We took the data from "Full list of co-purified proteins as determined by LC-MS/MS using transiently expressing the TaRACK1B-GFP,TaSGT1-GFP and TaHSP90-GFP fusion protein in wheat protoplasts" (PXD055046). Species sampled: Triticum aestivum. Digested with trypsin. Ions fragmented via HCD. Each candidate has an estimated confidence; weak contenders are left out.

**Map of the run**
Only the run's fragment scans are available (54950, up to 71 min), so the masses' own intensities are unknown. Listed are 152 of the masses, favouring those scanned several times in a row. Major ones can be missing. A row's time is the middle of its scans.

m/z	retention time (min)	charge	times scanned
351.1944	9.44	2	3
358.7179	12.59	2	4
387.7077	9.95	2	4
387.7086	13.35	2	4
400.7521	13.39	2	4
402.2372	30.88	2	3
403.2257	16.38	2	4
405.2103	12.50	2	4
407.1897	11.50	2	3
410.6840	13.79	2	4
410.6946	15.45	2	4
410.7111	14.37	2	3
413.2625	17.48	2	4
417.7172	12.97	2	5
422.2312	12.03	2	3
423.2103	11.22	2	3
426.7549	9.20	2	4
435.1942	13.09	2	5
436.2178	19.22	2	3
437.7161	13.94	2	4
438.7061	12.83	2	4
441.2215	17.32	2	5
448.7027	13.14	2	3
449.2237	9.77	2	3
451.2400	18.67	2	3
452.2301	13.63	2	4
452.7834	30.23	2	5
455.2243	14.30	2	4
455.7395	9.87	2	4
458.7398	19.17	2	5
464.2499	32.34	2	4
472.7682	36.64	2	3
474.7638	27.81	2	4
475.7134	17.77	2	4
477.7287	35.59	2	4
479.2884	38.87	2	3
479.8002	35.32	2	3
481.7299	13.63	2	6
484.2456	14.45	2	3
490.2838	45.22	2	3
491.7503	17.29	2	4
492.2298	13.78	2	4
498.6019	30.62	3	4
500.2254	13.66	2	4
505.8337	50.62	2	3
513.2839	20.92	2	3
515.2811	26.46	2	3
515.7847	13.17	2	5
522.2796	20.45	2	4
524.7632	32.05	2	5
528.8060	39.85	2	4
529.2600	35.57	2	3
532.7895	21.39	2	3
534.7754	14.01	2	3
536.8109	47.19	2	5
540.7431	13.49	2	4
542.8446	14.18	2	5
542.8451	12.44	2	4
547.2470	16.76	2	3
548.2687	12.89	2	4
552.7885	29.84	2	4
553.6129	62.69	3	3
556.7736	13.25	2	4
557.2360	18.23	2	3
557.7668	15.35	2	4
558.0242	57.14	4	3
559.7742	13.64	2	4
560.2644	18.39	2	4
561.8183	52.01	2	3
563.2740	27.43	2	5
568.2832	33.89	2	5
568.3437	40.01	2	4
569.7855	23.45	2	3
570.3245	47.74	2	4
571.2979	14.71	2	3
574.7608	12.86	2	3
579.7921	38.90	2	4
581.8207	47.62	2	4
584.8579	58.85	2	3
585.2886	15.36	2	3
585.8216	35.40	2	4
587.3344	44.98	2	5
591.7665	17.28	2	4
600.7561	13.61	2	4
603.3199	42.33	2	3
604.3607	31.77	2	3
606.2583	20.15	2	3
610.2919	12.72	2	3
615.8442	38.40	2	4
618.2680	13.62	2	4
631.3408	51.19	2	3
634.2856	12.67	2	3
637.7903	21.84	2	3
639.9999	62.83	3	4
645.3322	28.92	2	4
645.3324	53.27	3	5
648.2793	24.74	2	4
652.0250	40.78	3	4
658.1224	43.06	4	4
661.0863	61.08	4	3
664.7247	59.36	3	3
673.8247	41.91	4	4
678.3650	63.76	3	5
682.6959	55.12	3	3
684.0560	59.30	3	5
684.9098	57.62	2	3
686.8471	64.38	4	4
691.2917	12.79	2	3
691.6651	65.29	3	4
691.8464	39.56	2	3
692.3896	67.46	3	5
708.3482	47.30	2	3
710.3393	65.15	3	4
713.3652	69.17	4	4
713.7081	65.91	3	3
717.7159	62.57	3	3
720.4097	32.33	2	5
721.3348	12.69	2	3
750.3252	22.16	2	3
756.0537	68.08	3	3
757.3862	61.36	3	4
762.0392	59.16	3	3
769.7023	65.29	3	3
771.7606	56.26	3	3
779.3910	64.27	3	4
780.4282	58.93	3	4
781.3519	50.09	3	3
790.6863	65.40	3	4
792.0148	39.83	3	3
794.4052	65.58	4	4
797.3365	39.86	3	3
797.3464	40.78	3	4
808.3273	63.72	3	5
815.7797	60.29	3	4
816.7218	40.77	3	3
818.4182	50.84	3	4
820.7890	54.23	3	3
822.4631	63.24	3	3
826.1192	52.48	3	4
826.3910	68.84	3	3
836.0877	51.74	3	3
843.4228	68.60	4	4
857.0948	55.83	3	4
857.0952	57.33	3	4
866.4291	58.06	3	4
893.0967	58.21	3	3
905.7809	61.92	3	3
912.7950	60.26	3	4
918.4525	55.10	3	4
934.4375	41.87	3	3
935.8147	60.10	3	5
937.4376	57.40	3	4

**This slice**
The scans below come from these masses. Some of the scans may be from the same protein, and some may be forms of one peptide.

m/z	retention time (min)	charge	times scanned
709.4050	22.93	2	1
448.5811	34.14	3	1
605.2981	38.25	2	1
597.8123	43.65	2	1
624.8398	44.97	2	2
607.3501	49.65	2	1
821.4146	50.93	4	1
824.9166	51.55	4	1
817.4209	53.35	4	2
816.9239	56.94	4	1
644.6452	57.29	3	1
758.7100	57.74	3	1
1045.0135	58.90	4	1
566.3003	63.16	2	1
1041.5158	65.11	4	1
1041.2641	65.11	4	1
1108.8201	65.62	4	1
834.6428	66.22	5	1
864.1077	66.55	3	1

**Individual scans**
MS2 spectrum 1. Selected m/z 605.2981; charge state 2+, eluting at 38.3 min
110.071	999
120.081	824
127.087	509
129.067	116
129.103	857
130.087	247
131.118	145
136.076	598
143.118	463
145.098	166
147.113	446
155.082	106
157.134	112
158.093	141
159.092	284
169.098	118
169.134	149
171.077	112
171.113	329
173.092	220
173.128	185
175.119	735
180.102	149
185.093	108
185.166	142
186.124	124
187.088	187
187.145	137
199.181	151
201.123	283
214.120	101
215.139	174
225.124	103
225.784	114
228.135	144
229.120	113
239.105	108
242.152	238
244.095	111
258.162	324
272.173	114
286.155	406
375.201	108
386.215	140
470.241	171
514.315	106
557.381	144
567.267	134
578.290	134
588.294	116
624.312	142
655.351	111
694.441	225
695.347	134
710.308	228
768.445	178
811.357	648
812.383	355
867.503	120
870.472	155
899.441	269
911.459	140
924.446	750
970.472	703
Fragment annotation: 175.119 y1 +R, 375.201 y3 +EA, 710.308 y6 +GYD, 811.357 y7 +T, 924.446 y8 +L, 286.155 b2 +VW, 158.093 y1-17, 258.162 a2, 136.076 imm(Y), 159.092 imm(W)
ID: VWLTGYDEAR
ID confidence: 0.99
Next best: none found

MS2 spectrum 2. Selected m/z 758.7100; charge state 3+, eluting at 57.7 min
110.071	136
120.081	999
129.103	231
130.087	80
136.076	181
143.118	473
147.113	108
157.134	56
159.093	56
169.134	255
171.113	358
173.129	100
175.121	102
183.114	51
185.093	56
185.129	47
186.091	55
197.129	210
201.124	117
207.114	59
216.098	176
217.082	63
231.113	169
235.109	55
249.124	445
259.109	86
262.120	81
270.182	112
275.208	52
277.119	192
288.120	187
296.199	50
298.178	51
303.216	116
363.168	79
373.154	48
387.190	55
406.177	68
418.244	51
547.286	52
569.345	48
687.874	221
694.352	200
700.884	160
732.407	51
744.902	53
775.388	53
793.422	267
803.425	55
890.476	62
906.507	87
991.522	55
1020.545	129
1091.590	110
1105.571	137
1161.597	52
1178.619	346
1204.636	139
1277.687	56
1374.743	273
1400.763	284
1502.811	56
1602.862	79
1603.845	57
Fragment annotation: 147.113 y1 +K, 303.216 y2 +R, 418.244 y3 +D, 547.286 y4 +E, 694.352 y5 +F, 793.422 y6 +V, 906.507 y7 +I, 1020.545 y8 +N, 1091.590 y9 +A, 1178.619 y10 +S, 1277.687 y11 +V, 1374.743 y12 +P, 687.874 y12^2, 744.902 y13^2 +N, 277.119 b2 +EF, 129.103 y1-18, 130.087 y1-17, 1161.597 y10-17, 259.109 b2-18, 406.177 b3-18, 249.124 a2, 169.134 internal PV-28, 197.129 internal PV, 207.114 internal FS-28, 216.098 internal SQ, 235.109 internal FS, 262.120 internal FN, 363.168 internal FSQ, 120.081 imm(F)
ID: EFFSQFNPVSANIVFEDRK
ID confidence: 0.99
Next best: none found
Probable co-eluting peptide: GIVTDAITTPVVNTSAYFFKK/3 at m/z 758.08, with 171.113 b2, 270.182 b3, 275.208 y2, 569.345 y4, 732.407 y5, 890.476 y7, 991.522 y8, 1105.571 y9, 1204.636 y10, 1400.763 y12, 1602.862 y14

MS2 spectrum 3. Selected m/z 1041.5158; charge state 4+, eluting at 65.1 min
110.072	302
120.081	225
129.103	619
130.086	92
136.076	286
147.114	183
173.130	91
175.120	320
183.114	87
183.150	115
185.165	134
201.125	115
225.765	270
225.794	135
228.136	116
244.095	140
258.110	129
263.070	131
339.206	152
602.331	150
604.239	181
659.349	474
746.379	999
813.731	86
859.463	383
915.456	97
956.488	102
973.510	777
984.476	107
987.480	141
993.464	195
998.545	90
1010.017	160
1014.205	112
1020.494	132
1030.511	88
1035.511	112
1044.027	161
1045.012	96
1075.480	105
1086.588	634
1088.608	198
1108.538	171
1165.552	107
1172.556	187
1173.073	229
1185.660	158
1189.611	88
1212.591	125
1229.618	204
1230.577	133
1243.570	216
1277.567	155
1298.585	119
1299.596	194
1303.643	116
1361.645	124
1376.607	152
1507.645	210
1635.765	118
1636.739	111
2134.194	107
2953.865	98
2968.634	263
Fragment annotation: 175.120 y1 +R, 602.331 y5, 659.349 y6 +G, 746.379 y7 +S, 859.463 y8 +L, 973.510 y9 +N, 1086.588 y10 +I, 1185.660 y11 +V, 604.239 b5, 1075.480 b9, 1277.567 b11 +SD, 1376.607 b12 +V, 1507.645 b13 +M, 1635.765 b14 +K, 987.480 b17^2 +PLQ, 1044.027 b18^2 +I, 1108.538 b19^2 +E, 1172.556 b20^2 +Q, 956.488 y9-17, 1035.511 b18-17^2, 173.130 internal LS-28, 183.114 internal LS-18, 201.125 internal LS, 228.136 internal IN, 244.095 internal DQ, 258.110 internal EQ, 263.070 internal M[Oxidation]D, 339.206 internal PLQ, 110.072 imm(H), 120.081 imm(F), 136.076 imm(Y)
ID: DSYTHPQFVSDVMKPLQIEQLM[Oxidation]DQEVINLSGGELQR isolated at M+2
ID confidence: 0.95
Next best: none found

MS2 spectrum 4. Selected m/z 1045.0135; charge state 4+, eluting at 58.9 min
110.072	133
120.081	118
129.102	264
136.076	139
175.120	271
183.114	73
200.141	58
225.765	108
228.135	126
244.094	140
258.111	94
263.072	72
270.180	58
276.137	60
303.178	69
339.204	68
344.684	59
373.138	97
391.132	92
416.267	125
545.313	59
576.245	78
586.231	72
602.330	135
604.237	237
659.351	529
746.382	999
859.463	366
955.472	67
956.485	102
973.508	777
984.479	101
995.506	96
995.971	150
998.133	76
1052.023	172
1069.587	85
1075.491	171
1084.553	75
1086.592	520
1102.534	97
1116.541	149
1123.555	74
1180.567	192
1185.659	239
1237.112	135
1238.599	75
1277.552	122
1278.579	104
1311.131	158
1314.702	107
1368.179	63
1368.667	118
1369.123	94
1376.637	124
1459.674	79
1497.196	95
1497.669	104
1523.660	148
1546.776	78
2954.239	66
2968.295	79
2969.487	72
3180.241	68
Fragment annotation: 175.120 y1 +R, 303.178 y2 +Q, 416.267 y3 +L, 545.313 y4 +E, 602.330 y5 +G, 659.351 y6 +G, 746.382 y7 +S, 859.463 y8 +L, 973.508 y9 +N, 1086.592 y10 +I, 1185.659 y11 +V, 1314.702 y12 +E, 604.237 b5, 1075.491 b9, 1277.552 b11 +SD, 1376.637 b12 +V, 1523.660 b13 +M[Oxidation], 1052.023 b18^2, 1116.541 b19^2 +E, 1180.567 b20^2 +Q, 1237.112 b21^2 +L, 998.133 b25^3, 956.485 y9-17, 586.231 b5-18, 576.245 a5, 200.141 internal IN-28, 228.135 internal IN, 244.094 internal DQ, 258.111 internal EQ, 263.072 internal M[Oxidation]D, 276.137 internal QF, 339.204 internal PLQ, 373.138 internal DQE, 391.132 internal M[Oxidation]DQ, 110.072 imm(H), 120.081 imm(F), 136.076 imm(Y)
ID: DSYTHPQFVSDVM[Oxidation]KPLQIEQLM[Oxidation]DQEVINLSGGELQR
ID confidence: 0.99
Next best: none found

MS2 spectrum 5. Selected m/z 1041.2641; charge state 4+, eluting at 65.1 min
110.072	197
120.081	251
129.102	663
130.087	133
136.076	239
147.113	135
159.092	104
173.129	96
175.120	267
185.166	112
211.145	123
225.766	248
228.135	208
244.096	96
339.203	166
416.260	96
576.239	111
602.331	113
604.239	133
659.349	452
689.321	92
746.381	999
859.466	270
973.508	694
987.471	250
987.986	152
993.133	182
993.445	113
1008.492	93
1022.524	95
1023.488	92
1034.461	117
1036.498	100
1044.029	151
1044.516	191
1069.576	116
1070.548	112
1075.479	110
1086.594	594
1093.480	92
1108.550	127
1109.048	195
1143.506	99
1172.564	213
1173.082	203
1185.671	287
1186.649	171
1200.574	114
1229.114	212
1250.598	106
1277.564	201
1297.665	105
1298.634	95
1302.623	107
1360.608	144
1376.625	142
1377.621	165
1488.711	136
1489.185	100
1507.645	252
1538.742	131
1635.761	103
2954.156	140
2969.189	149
Fragment annotation: 175.120 y1 +R, 416.260 y3 +LQ, 602.331 y5 +GE, 659.349 y6 +G, 746.381 y7 +S, 859.466 y8 +L, 973.508 y9 +N, 1086.594 y10 +I, 1185.671 y11 +V, 604.239 b5, 1075.479 b9, 1277.564 b11 +SD, 1376.625 b12 +V, 1507.645 b13 +M, 1635.761 b14 +K, 987.471 b17^2 +PLQ, 1044.029 b18^2 +I, 1108.550 b19^2 +E, 1172.564 b20^2 +Q, 1229.114 b21^2 +L, 1302.623 b22^2 +M[Oxidation], 1488.711 b25^2 +DQE, 1069.576 y10-17, 1297.665 y12-17, 1036.498 parent-18^4, 211.145 internal PL, 228.135 internal IN, 339.203 internal PLQ, 110.072 imm(H), 120.081 imm(F), 136.076 imm(Y), 1109.048 b19^2 M+1, 1377.621 b12 M+1
ID: DSYTHPQFVSDVMKPLQIEQLM[Oxidation]DQEVINLSGGELQR isolated at M+1
ID confidence: 0.95
Next best: none found

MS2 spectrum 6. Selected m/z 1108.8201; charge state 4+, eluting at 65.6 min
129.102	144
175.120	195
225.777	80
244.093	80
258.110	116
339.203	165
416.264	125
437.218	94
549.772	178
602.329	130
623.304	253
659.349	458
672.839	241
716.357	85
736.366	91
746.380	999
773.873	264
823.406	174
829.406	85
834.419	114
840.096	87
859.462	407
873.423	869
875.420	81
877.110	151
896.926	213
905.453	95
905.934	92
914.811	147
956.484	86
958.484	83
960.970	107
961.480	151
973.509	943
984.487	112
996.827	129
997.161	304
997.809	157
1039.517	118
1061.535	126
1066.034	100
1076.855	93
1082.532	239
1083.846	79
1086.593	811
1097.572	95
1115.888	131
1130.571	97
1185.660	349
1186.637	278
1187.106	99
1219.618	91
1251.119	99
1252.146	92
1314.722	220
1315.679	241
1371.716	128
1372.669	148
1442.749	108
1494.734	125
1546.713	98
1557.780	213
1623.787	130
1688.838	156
Fragment annotation: 175.120 y1 +R, 416.264 y3 +LQ, 602.329 y5 +GE, 659.349 y6 +G, 746.380 y7 +S, 859.462 y8 +L, 973.509 y9 +N, 1086.593 y10 +I, 1185.660 y11 +V, 1314.722 y12 +E, 1442.749 y13 +Q, 1557.780 y14 +D, 1688.838 y15 +M, 736.366 b6, 873.423 b7 +H, 437.218 b7^2, 549.772 b9^2 +PQ, 623.304 b10^2 +F, 672.839 b11^2 +V, 716.357 b12^2 +S, 1546.713 b13 +D, 773.873 b13^2, 823.406 b14^2 +V, 896.926 b15^2 +M[Oxidation], 960.970 b16^2 +K, 1066.034 b18^2 +PL, 1251.119 b21^2 +QIE, 834.419 b21^3, 877.110 b22^3 +Q, 1371.716 b23^2 +L, 914.811 b23^3, 958.484 b24^3 +M, 1494.734 b25^2 +D, 996.827 b25^3, 1039.517 b26^3 +Q, 1082.532 b27^3 +E, 956.484 y9-17, 244.093 internal DQ, 258.110 internal EQ, 339.203 internal PLQ, 961.480 b16^2 M+1, 997.161 b25^3 M+1
ID: IRDSYTHPQFVSDVM[Oxidation]KPLQIEQLMDQEVINLSGGELQR isolated at M+2
ID confidence: 0.85
Next best: none found

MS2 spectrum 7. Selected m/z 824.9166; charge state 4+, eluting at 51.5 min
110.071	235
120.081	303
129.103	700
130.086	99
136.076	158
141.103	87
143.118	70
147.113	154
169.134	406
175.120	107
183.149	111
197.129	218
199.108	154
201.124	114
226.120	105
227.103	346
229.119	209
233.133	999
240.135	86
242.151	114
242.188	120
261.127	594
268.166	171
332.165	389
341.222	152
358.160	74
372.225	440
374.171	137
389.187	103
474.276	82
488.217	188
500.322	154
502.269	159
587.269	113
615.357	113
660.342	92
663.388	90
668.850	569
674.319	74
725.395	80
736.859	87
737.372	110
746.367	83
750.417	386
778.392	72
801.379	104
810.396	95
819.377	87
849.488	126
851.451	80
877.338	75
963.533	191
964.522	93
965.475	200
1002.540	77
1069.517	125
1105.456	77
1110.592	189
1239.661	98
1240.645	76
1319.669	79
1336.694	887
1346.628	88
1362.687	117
Fragment annotation: 147.113 y1 +K, 372.225 y3 +PQ, 500.322 y4 +K, 663.388 y5 +Y, 750.417 y6 +S, 849.488 y7 +V, 963.533 y8 +N, 1110.592 y9 +F, 1336.694 y11 +PE, 668.850 y11^2, 725.395 y12^2 +I, 261.127 b2 +M[Oxidation]L, 332.165 b3 +A, 389.187 b4 +G, 502.269 b5 +L, 615.357 b6 +L, 810.396 b15^2, 129.103 y1-18, 130.086 y1-17, 242.151 y4-17^2, 1319.669 y11-17, 660.342 y11-17^2, 197.129 b2-64, 268.166 b3-64, 736.859 b14-18^2, 801.379 b15-18^2, 233.133 a2, 474.276 a5, 199.108 internal PE-28, 201.124 internal EV-28, 226.120 internal PQ, 227.103 internal PE, 229.119 internal EV, 242.188 internal LK, 358.160 internal EVE, 374.171 internal PEF, 488.217 internal PEFN, 674.319 internal PEFNVS, 120.081 imm(F), 136.076 imm(Y)
ID: M[Oxidation]LAGLLKPDTM[Oxidation]EGTEVEIPEFNVSYKPQK
ID confidence: 0.99
Next best: none found

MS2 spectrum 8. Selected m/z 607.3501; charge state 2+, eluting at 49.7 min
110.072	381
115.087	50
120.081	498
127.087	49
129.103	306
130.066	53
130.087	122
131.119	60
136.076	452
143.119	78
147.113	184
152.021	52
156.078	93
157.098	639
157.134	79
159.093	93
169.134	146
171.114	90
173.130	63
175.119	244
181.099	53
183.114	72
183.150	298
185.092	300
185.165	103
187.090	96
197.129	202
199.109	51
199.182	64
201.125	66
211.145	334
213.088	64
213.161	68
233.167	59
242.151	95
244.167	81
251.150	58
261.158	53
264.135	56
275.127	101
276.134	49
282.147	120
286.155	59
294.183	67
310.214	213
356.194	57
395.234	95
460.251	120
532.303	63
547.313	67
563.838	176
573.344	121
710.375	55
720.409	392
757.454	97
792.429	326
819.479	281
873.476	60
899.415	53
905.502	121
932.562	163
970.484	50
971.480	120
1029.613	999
Fragment annotation: 175.119 y1 +R, 460.251 y4 +SPT, 573.344 y5 +L, 720.409 y6 +F, 819.479 y7 +V, 932.562 y8 +L, 1029.613 y9 +P, 563.838 y10^2 +P, 185.092 b2 +SP, 282.147 b3 +P, 395.234 b4 +L, 356.194 y3-17, 264.135 b3-18, 157.098 a2, 171.114 internal PT-28, 173.130 internal LS-28, 181.099 internal PT-18, 183.114 internal LS-18, 183.150 internal PL-28, 185.165 internal LV-28, 199.109 internal PT, 201.125 internal LS, 211.145 internal PL, 213.161 internal LV, 310.214 internal PLV, 120.081 imm(F)
ID: SPPLVFLSPTR
ID confidence: 0.99
Next best: none found

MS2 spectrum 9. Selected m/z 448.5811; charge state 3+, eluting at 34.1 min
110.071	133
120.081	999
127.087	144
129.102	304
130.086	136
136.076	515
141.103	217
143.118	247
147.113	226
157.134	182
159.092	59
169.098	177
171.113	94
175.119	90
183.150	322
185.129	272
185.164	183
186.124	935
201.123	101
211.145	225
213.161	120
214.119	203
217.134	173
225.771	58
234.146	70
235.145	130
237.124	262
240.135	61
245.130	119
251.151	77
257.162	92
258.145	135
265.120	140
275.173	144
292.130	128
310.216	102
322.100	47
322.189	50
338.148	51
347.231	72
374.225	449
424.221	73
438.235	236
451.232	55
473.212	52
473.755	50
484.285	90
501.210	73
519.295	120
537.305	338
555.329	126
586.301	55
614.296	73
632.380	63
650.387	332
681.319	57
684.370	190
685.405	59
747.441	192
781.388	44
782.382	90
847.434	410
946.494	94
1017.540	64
Fragment annotation: 147.113 y1 +K, 234.146 y2 +S, 347.231 y3 +L, 484.285 y4 +H, 555.329 y5 +A, 684.370 y6 +E, 847.434 y7 +Y, 424.221 y7^2, 946.494 y8 +V, 473.755 y8^2, 1017.540 y9 +A, 214.119 b2 +NV, 129.102 y1-18, 130.086 y1-17, 186.124 a2, 322.189 internal AHL, 338.148 internal EAH, 451.232 internal EAHL, 501.210 internal YEAH, 110.071 imm(H), 136.076 imm(Y)
ID: NVLAVYEAHLSK
ID confidence: 0.99
Next best: none found

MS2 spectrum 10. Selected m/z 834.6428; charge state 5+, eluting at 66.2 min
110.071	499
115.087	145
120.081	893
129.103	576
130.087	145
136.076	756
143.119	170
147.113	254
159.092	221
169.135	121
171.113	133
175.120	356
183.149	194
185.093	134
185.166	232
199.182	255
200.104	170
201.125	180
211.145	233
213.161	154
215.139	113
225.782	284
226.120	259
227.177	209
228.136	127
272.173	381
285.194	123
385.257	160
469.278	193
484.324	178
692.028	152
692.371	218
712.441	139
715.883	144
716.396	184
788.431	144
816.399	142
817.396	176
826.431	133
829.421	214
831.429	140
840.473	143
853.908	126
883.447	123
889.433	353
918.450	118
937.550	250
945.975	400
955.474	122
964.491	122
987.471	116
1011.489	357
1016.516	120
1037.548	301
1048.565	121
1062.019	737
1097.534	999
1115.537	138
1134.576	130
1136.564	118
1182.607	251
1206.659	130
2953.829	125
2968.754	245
Fragment annotation: no ion series assigned
ID: no reliable match

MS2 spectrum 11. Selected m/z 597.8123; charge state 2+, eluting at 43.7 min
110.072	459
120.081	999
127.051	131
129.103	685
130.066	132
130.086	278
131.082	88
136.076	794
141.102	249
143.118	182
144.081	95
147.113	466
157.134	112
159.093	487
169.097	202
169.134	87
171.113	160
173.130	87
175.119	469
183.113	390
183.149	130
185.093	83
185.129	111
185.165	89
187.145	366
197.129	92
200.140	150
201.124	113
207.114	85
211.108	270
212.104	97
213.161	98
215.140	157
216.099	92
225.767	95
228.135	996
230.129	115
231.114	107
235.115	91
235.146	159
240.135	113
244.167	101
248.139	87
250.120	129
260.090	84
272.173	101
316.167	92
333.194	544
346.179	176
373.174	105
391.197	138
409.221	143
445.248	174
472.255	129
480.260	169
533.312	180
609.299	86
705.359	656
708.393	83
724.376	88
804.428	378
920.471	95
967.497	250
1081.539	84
Fragment annotation: 147.113 y1 +K, 333.194 y2 +W, 533.312 y4 +SI, 705.359 y6 +GD, 804.428 y7 +V, 967.497 y8 +Y, 1081.539 y9 +N, 228.135 b2 +LN, 391.197 b3 +Y, 129.103 y1-18, 130.086 y1-17, 316.167 y2-17, 211.108 b2-17, 472.255 b4-18, 200.140 a2, 173.130 internal SI-28, 183.113 internal SI-18, 201.124 internal SI, 260.090 internal GDS, 373.174 internal GDSI, 136.076 imm(Y), 159.093 imm(W)
ID: LNYVGDSIWK
ID confidence: 0.98
Next best: none found

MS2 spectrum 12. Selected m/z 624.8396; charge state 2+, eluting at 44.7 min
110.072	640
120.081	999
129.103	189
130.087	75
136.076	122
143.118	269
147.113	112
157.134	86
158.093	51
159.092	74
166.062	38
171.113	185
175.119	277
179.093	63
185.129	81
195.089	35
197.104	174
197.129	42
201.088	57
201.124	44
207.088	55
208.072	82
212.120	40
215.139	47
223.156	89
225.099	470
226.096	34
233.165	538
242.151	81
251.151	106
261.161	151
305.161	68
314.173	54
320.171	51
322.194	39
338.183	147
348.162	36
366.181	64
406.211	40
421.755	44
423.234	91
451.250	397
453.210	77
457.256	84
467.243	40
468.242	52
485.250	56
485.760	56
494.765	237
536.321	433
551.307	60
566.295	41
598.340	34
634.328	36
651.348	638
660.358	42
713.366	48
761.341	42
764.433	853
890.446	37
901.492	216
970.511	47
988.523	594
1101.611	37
Fragment annotation: 175.119 y1 +R, 423.234 y3 +TF, 536.321 y4 +I, 651.348 y5 +D, 764.433 y6 +L, 901.492 y7 +H, 451.250 y7^2, 988.523 y8 +S, 494.765 y8^2, 1101.611 y9 +L, 551.307 y9^2, 261.161 b2 +FL, 485.250 b4 +SH, 598.340 b5 +L, 713.366 b6 +D, 158.093 y1-17, 305.161 y2-17, 406.211 y3-17, 970.511 y8-18, 485.760 y8-18^2, 467.243 b4-18, 233.165 a2, 457.256 a4, 197.104 internal SH-28, 197.129 internal IT-18, 201.124 internal LS, 207.088 internal SH-18, 215.139 internal IT, 223.156 internal HL-28, 225.099 internal SH, 251.151 internal HL, 320.171 internal LSH-18, 338.183 internal LSH, 366.181 internal HLD, 453.210 internal SHLD, 110.072 imm(H), 120.081 imm(F)
ID: FLSHLDITFR
ID confidence: 0.99
Next best: none found

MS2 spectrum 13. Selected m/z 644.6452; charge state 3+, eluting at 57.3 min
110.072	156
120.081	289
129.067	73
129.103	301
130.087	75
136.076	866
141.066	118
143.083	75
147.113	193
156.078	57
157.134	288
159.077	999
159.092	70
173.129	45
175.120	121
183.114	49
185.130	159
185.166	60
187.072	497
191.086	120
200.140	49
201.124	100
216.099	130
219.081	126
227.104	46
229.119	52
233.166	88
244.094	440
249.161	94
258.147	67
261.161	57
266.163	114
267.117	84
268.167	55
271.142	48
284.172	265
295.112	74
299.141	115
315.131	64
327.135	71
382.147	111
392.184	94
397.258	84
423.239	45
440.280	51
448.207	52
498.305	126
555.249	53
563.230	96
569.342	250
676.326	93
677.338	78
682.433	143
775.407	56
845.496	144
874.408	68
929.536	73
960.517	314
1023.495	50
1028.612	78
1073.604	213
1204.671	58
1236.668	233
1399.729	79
Fragment annotation: 147.113 y1 +K, 284.172 y2 +H, 397.258 y3 +L, 498.305 y4 +T, 569.342 y5 +A, 682.433 y6 +I, 845.496 y7 +Y, 960.517 y8 +D, 1073.604 y9 +I, 1236.668 y10 +Y, 1399.729 y11 +Y, 187.072 b2 +DA, 244.094 b3 +G, 315.131 b4 +A, 129.103 y1-18, 130.087 y1-17, 266.163 y2-18, 159.077 a2, 216.099 a3, 129.067 internal AG, 157.134 internal IA-28, 185.130 internal IA, 191.086 internal SM-28, 201.124 internal ID-28, 219.081 internal SM, 229.119 internal ID, 267.117 internal MY-28, 295.112 internal MY, 299.141 internal YY-28, 327.135 internal YY, 382.147 internal SMY, 392.184 internal YID, 423.239 internal ATLH, 555.249 internal YYID, 110.072 imm(H), 136.076 imm(Y)
ID: DAGASMYYIDYIATLHK
ID confidence: 0.99
Next best: none found

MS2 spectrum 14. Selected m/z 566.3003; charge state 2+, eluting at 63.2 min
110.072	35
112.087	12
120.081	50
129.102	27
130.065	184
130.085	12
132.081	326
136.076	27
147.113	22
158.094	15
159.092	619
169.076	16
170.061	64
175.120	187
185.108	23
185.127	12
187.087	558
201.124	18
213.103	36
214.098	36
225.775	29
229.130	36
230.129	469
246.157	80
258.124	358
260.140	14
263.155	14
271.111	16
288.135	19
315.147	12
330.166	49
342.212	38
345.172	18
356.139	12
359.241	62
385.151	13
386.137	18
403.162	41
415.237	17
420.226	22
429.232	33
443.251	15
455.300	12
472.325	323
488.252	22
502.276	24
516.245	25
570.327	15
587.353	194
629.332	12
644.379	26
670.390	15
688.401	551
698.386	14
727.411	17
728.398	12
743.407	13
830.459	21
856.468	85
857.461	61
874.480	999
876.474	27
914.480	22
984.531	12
Fragment annotation: 175.120 y1 +R, 246.157 y2 +A, 359.241 y3 +L, 472.325 y4 +L, 587.353 y5 +D, 688.401 y6 +T, 874.480 y7 +W, 258.124 b2 +AW, 158.094 y1-17, 229.130 y2-17, 342.212 y3-17, 455.300 y4-17, 570.327 y5-17, 670.390 y6-18, 856.468 y7-18, 857.461 y7-17, 429.232 y7-17^2, 230.129 a2, 185.127 internal LA, 260.140 internal WT-28, 288.135 internal WT, 330.166 internal TDL, 385.151 internal WTD-18, 403.162 internal WTD, 443.251 internal TDLL, 516.245 internal WTDL, 112.087 imm(R-17), 159.092 imm(W)
ID: AWWTDLLAR
ID confidence: 0.99
Next best: none found

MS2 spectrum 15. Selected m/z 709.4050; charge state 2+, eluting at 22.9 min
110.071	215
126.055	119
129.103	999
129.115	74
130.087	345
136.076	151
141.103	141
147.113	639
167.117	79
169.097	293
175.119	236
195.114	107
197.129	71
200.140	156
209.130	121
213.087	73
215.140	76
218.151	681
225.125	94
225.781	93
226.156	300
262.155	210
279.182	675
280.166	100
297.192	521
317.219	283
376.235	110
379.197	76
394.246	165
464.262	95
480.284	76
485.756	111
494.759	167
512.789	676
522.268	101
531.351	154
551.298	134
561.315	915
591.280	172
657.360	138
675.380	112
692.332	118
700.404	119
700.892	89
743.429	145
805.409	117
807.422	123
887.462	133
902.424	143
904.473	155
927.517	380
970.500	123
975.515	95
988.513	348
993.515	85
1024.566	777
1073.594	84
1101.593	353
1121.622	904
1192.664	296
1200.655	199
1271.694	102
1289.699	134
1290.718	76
Fragment annotation: 147.113 y1 +K, 218.151 y2 +A, 317.219 y3 +V, 531.351 y5 +TI, 743.429 y7 +PD, 927.517 y9 +PS, 464.262 y9^2, 1024.566 y10 +P, 512.789 y10^2, 1121.622 y11 +P, 561.315 y11^2, 1192.664 y12 +A, 1289.699 y13 +P, 226.156 b2 +KP, 297.192 b3 +A, 394.246 b4 +P, 675.380 b7 +PPS, 887.462 b9 +PD, 988.513 b10 +T, 494.759 b10^2, 1101.593 b11 +I, 551.298 b11^2, 1200.655 b12 +V, 1271.694 b13 +A, 129.103 y1-18, 130.087 y1-17, 200.140 y2-18, 209.130 b2-17, 279.182 b3-18, 280.166 b3-17, 376.235 b4-18, 970.500 b10-18, 485.756 b10-18^2, 1073.594 a11, 700.404 parent-18^2, 700.892 parent-17^2, 141.103 internal PA-28, 167.117 internal PP-28, 169.097 internal PA, 195.114 internal PP, 197.129 internal TI-18, 213.087 internal PD, 215.140 internal TI, 379.197 internal PPPS, 591.280 internal PPPSPD
ID: KPAPPPSPDTIVAK
ID confidence: 0.99
Next best: none found

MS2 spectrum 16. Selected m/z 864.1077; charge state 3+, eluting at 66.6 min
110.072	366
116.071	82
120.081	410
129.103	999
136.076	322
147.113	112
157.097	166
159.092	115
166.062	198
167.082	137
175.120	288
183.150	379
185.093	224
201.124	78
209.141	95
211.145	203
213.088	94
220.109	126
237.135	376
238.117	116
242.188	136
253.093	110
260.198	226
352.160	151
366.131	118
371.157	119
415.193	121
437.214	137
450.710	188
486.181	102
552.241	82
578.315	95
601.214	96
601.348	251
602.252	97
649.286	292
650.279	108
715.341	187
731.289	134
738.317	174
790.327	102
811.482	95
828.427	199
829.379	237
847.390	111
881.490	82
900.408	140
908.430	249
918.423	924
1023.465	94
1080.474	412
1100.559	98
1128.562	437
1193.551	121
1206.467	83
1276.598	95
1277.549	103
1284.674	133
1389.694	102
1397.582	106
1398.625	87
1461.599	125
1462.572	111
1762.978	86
Fragment annotation: 175.120 y1 +R, 437.214 y3 +FD, 552.241 y4 +D, 738.317 y5 +W, 908.430 y7 +GI, 1023.465 y8 +D, 1080.474 y9 +G, 1193.551 y10 +L, 601.348 b5, 811.482 b7 +PL, 578.315 b10^2 +SQE, 1284.674 b11 +E, 881.490 b8-17, 120.081 imm(F), 159.092 imm(W)
ID: FRPSIPLSQEELLGDGIWDFDR
ID confidence: 0.90
Next best: none found

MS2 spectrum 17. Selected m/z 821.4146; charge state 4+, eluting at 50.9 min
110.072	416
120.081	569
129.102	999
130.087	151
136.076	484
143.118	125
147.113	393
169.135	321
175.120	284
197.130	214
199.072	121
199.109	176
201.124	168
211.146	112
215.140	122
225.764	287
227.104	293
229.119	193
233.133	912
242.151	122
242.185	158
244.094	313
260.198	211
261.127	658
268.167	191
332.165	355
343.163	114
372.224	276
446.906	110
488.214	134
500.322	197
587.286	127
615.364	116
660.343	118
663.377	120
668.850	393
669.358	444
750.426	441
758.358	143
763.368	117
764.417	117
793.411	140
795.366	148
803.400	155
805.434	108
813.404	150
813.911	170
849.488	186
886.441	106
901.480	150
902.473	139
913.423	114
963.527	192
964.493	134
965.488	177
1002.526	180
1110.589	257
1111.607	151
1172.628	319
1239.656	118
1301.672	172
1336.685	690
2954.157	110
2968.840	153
Fragment annotation: 147.113 y1 +K, 372.224 y3 +PQ, 500.322 y4 +K, 663.377 y5 +Y, 750.426 y6 +S, 849.488 y7 +V, 963.527 y8 +N, 1110.589 y9 +F, 1239.656 y10 +E, 1336.685 y11 +P, 668.850 y11^2, 965.488 y25^3, 261.127 b2 +M[Oxidation]L, 332.165 b3 +A, 615.364 b6 +GLL, 129.102 y1-18, 130.087 y1-17, 242.151 y4-17^2, 660.343 y11-17^2, 197.130 b2-64, 268.167 b3-64, 233.133 a2, 199.109 internal PE-28, 201.124 internal EV-28, 211.146 internal IP, 227.104 internal PE, 229.119 internal EV, 242.185 internal LK, 488.214 internal PEFN, 587.286 internal PEFNV, 120.081 imm(F), 136.076 imm(Y), 669.358 y11^2 M+1
ID: M[Oxidation]LAGLLKPDTM[Oxidation]EGSEVEIPEFNVSYKPQK
ID confidence: 0.99
Next best: none found

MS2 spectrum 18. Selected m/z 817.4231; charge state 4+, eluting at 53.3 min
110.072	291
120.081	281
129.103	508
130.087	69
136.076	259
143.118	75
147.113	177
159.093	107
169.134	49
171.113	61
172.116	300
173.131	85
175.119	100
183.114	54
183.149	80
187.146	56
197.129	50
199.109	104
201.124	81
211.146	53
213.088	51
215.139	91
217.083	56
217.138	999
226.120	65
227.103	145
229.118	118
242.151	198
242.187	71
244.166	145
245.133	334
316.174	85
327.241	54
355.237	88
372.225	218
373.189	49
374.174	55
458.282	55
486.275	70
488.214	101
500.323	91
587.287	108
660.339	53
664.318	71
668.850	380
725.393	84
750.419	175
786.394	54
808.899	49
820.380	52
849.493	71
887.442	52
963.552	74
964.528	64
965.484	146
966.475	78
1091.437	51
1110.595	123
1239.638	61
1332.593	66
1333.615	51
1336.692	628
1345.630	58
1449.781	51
Fragment annotation: 147.113 y1 +K, 372.225 y3 +PQ, 500.323 y4 +K, 750.419 y6 +SY, 849.493 y7 +V, 1110.595 y9 +FN, 1239.638 y10 +E, 1336.692 y11 +P, 668.850 y11^2, 1449.781 y12 +I, 725.393 y12^2, 245.133 b2 +ML, 316.174 b3 +A, 373.189 b4 +G, 486.275 b5 +L, 129.103 y1-18, 130.087 y1-17, 242.151 y4-17^2, 660.339 y11-17^2, 217.138 a2, 458.282 a5, 143.118 internal GL-28, 171.113 internal GL, 183.149 internal IP-28, 199.109 internal PE-28, 201.124 internal EV-28, 211.146 internal IP, 213.088 internal PD, 217.083 internal DT, 226.120 internal PQ, 227.103 internal PE, 229.118 internal EV, 242.187 internal LK, 355.237 internal LAGL, 374.174 internal PEF, 488.214 internal PEFN, 587.287 internal PEFNV, 120.081 imm(F), 136.076 imm(Y)
ID: MLAGLLKPDTMEGTEVEIPEFNVSYKPQK isolated at M+2
ID confidence: 0.90
Next best: none found

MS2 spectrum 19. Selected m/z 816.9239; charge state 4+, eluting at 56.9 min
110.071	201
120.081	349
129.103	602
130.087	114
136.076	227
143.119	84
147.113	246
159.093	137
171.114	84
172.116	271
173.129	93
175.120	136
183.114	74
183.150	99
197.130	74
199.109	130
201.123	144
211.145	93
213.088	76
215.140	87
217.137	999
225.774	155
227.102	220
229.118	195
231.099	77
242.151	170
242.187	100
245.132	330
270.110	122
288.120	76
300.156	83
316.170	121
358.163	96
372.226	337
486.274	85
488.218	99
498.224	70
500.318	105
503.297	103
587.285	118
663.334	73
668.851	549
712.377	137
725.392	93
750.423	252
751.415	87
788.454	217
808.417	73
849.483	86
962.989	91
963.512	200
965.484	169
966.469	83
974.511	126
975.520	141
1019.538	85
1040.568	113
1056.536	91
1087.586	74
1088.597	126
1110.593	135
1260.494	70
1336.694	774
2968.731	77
Compared with scan 7, the neutral mass is about 31.97 Da lighter. Shared peaks include scan 7's y3, y4, y6, y7, y9, y11, y11^2 and y12^2.
Fragment annotation: 147.113 y1 +K, 372.226 y3 +PQ, 500.318 y4 +K, 750.423 y6 +SY, 849.483 y7 +V, 1110.593 y9 +FN, 1336.694 y11 +PE, 668.851 y11^2, 725.392 y12^2 +I, 245.132 b2 +ML, 316.170 b3 +A, 486.274 b5 +GL, 1040.568 b10, 129.103 y1-18, 130.087 y1-17, 242.151 y4-17^2, 217.137 a2, 143.119 internal GL-28, 171.114 internal GL, 183.150 internal IP-28, 199.109 internal PE-28, 201.123 internal EV-28, 211.145 internal IP, 213.088 internal PD, 227.102 internal PE, 229.118 internal EV, 231.099 internal TE, 242.187 internal LK, 270.110 internal EGT-18, 288.120 internal EGT, 358.163 internal EVE, 488.218 internal PEFN, 587.285 internal PEFNV, 120.081 imm(F), 136.076 imm(Y)
ID: MLAGLLKPDTMEGTEVEIPEFNVSYKPQK
ID confidence: 0.90
Next best: none found

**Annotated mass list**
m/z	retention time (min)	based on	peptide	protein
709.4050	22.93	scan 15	KPAPPPSPDTIVAK	RRM domain-containing protein (A0A3B6B4X9)
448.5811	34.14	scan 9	NVLAVYEAHLSK	glutathione transferase (A0A077RV92)
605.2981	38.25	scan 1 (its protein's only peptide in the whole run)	VWLTGYDEAR	ATG3 (rests on one peptide)
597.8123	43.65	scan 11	LNYVGDSIWK	4-alpha-glucanotransferase (A0A7H4LD18)
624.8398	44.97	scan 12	FLSHLDITFR	68 kDa protein HP68 (A0A9R1K6L0)
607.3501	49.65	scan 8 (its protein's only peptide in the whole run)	SPPLVFLSPTR	UEV domain-containing protein (A0A9R1M2P1) (rests on one peptide)
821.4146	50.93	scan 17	M[Oxidation]LAGLLKPDTM[Oxidation]EGSEVEIPEFNVSYKPQK	a variant or close relative of 68 kDa protein HP68 (A0A9R1K6L0)
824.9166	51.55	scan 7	M[Oxidation]LAGLLKPDTM[Oxidation]EGTEVEIPEFNVSYKPQK	68 kDa protein HP68 (A0A9R1K6L0)
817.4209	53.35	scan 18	MLAGLLKPDTMEGTEVEIPEFNVSYKPQK isolated at M+2	68 kDa protein HP68 (A0A9R1K6L0)
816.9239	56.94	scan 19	MLAGLLKPDTMEGTEVEIPEFNVSYKPQK	68 kDa protein HP68 (A0A9R1K6L0)
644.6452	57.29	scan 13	DAGASMYYIDYIATLHK	Proteasome subunit beta (A0A9R1GCP1)
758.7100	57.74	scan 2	EFFSQFNPVSANIVFEDRK	RRM domain-containing protein (A0A3B6B4X9)
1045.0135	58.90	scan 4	DSYTHPQFVSDVM[Oxidation]KPLQIEQLM[Oxidation]DQEVINLSGGELQR	68 kDa protein HP68 (A0A9R1K6L0)
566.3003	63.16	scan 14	AWWTDLLAR	glutathione transferase (A0A077RV92)
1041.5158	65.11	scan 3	DSYTHPQFVSDVMKPLQIEQLM[Oxidation]DQEVINLSGGELQR isolated at M+2	68 kDa protein HP68 (A0A9R1K6L0)
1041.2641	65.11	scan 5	DSYTHPQFVSDVMKPLQIEQLM[Oxidation]DQEVINLSGGELQR isolated at M+1	68 kDa protein HP68 (A0A9R1K6L0)
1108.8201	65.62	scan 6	IRDSYTHPQFVSDVM[Oxidation]KPLQIEQLMDQEVINLSGGELQR isolated at M+2	68 kDa protein HP68 (A0A9R1K6L0)
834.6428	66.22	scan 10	not assigned	-
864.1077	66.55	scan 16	FRPSIPLSQEELLGDGIWDFDR	4-alpha-glucanotransferase (A0A7H4LD18)

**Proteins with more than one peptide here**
- Scans 2 and 15: 2 peptides of RRM domain-containing protein (LOC123190359, A0A3B6B4X9). These scans cover residues 160-173 and 192-210 of its 286 residues.
- Scans 3, 4, 5, 6, 7, 12, 17, 18 and 19: 5 peptides of 68 kDa protein HP68 (CFC21_052231, A0A9R1K6L0) or of its close relatives.
- Scans 9 and 14: 2 peptides of glutathione transferase (TRAES_3BF003100040CFD_c1, A0A077RV92). These scans cover residues 78-89 and 268-276 of its 288 residues.
- Scans 11 and 16: 2 peptides of 4-alpha-glucanotransferase (CAMPLR22A2D_LOCUS1104, A0A7H4LD18). These scans cover residues 184-193 and 571-592 of its 945 residues.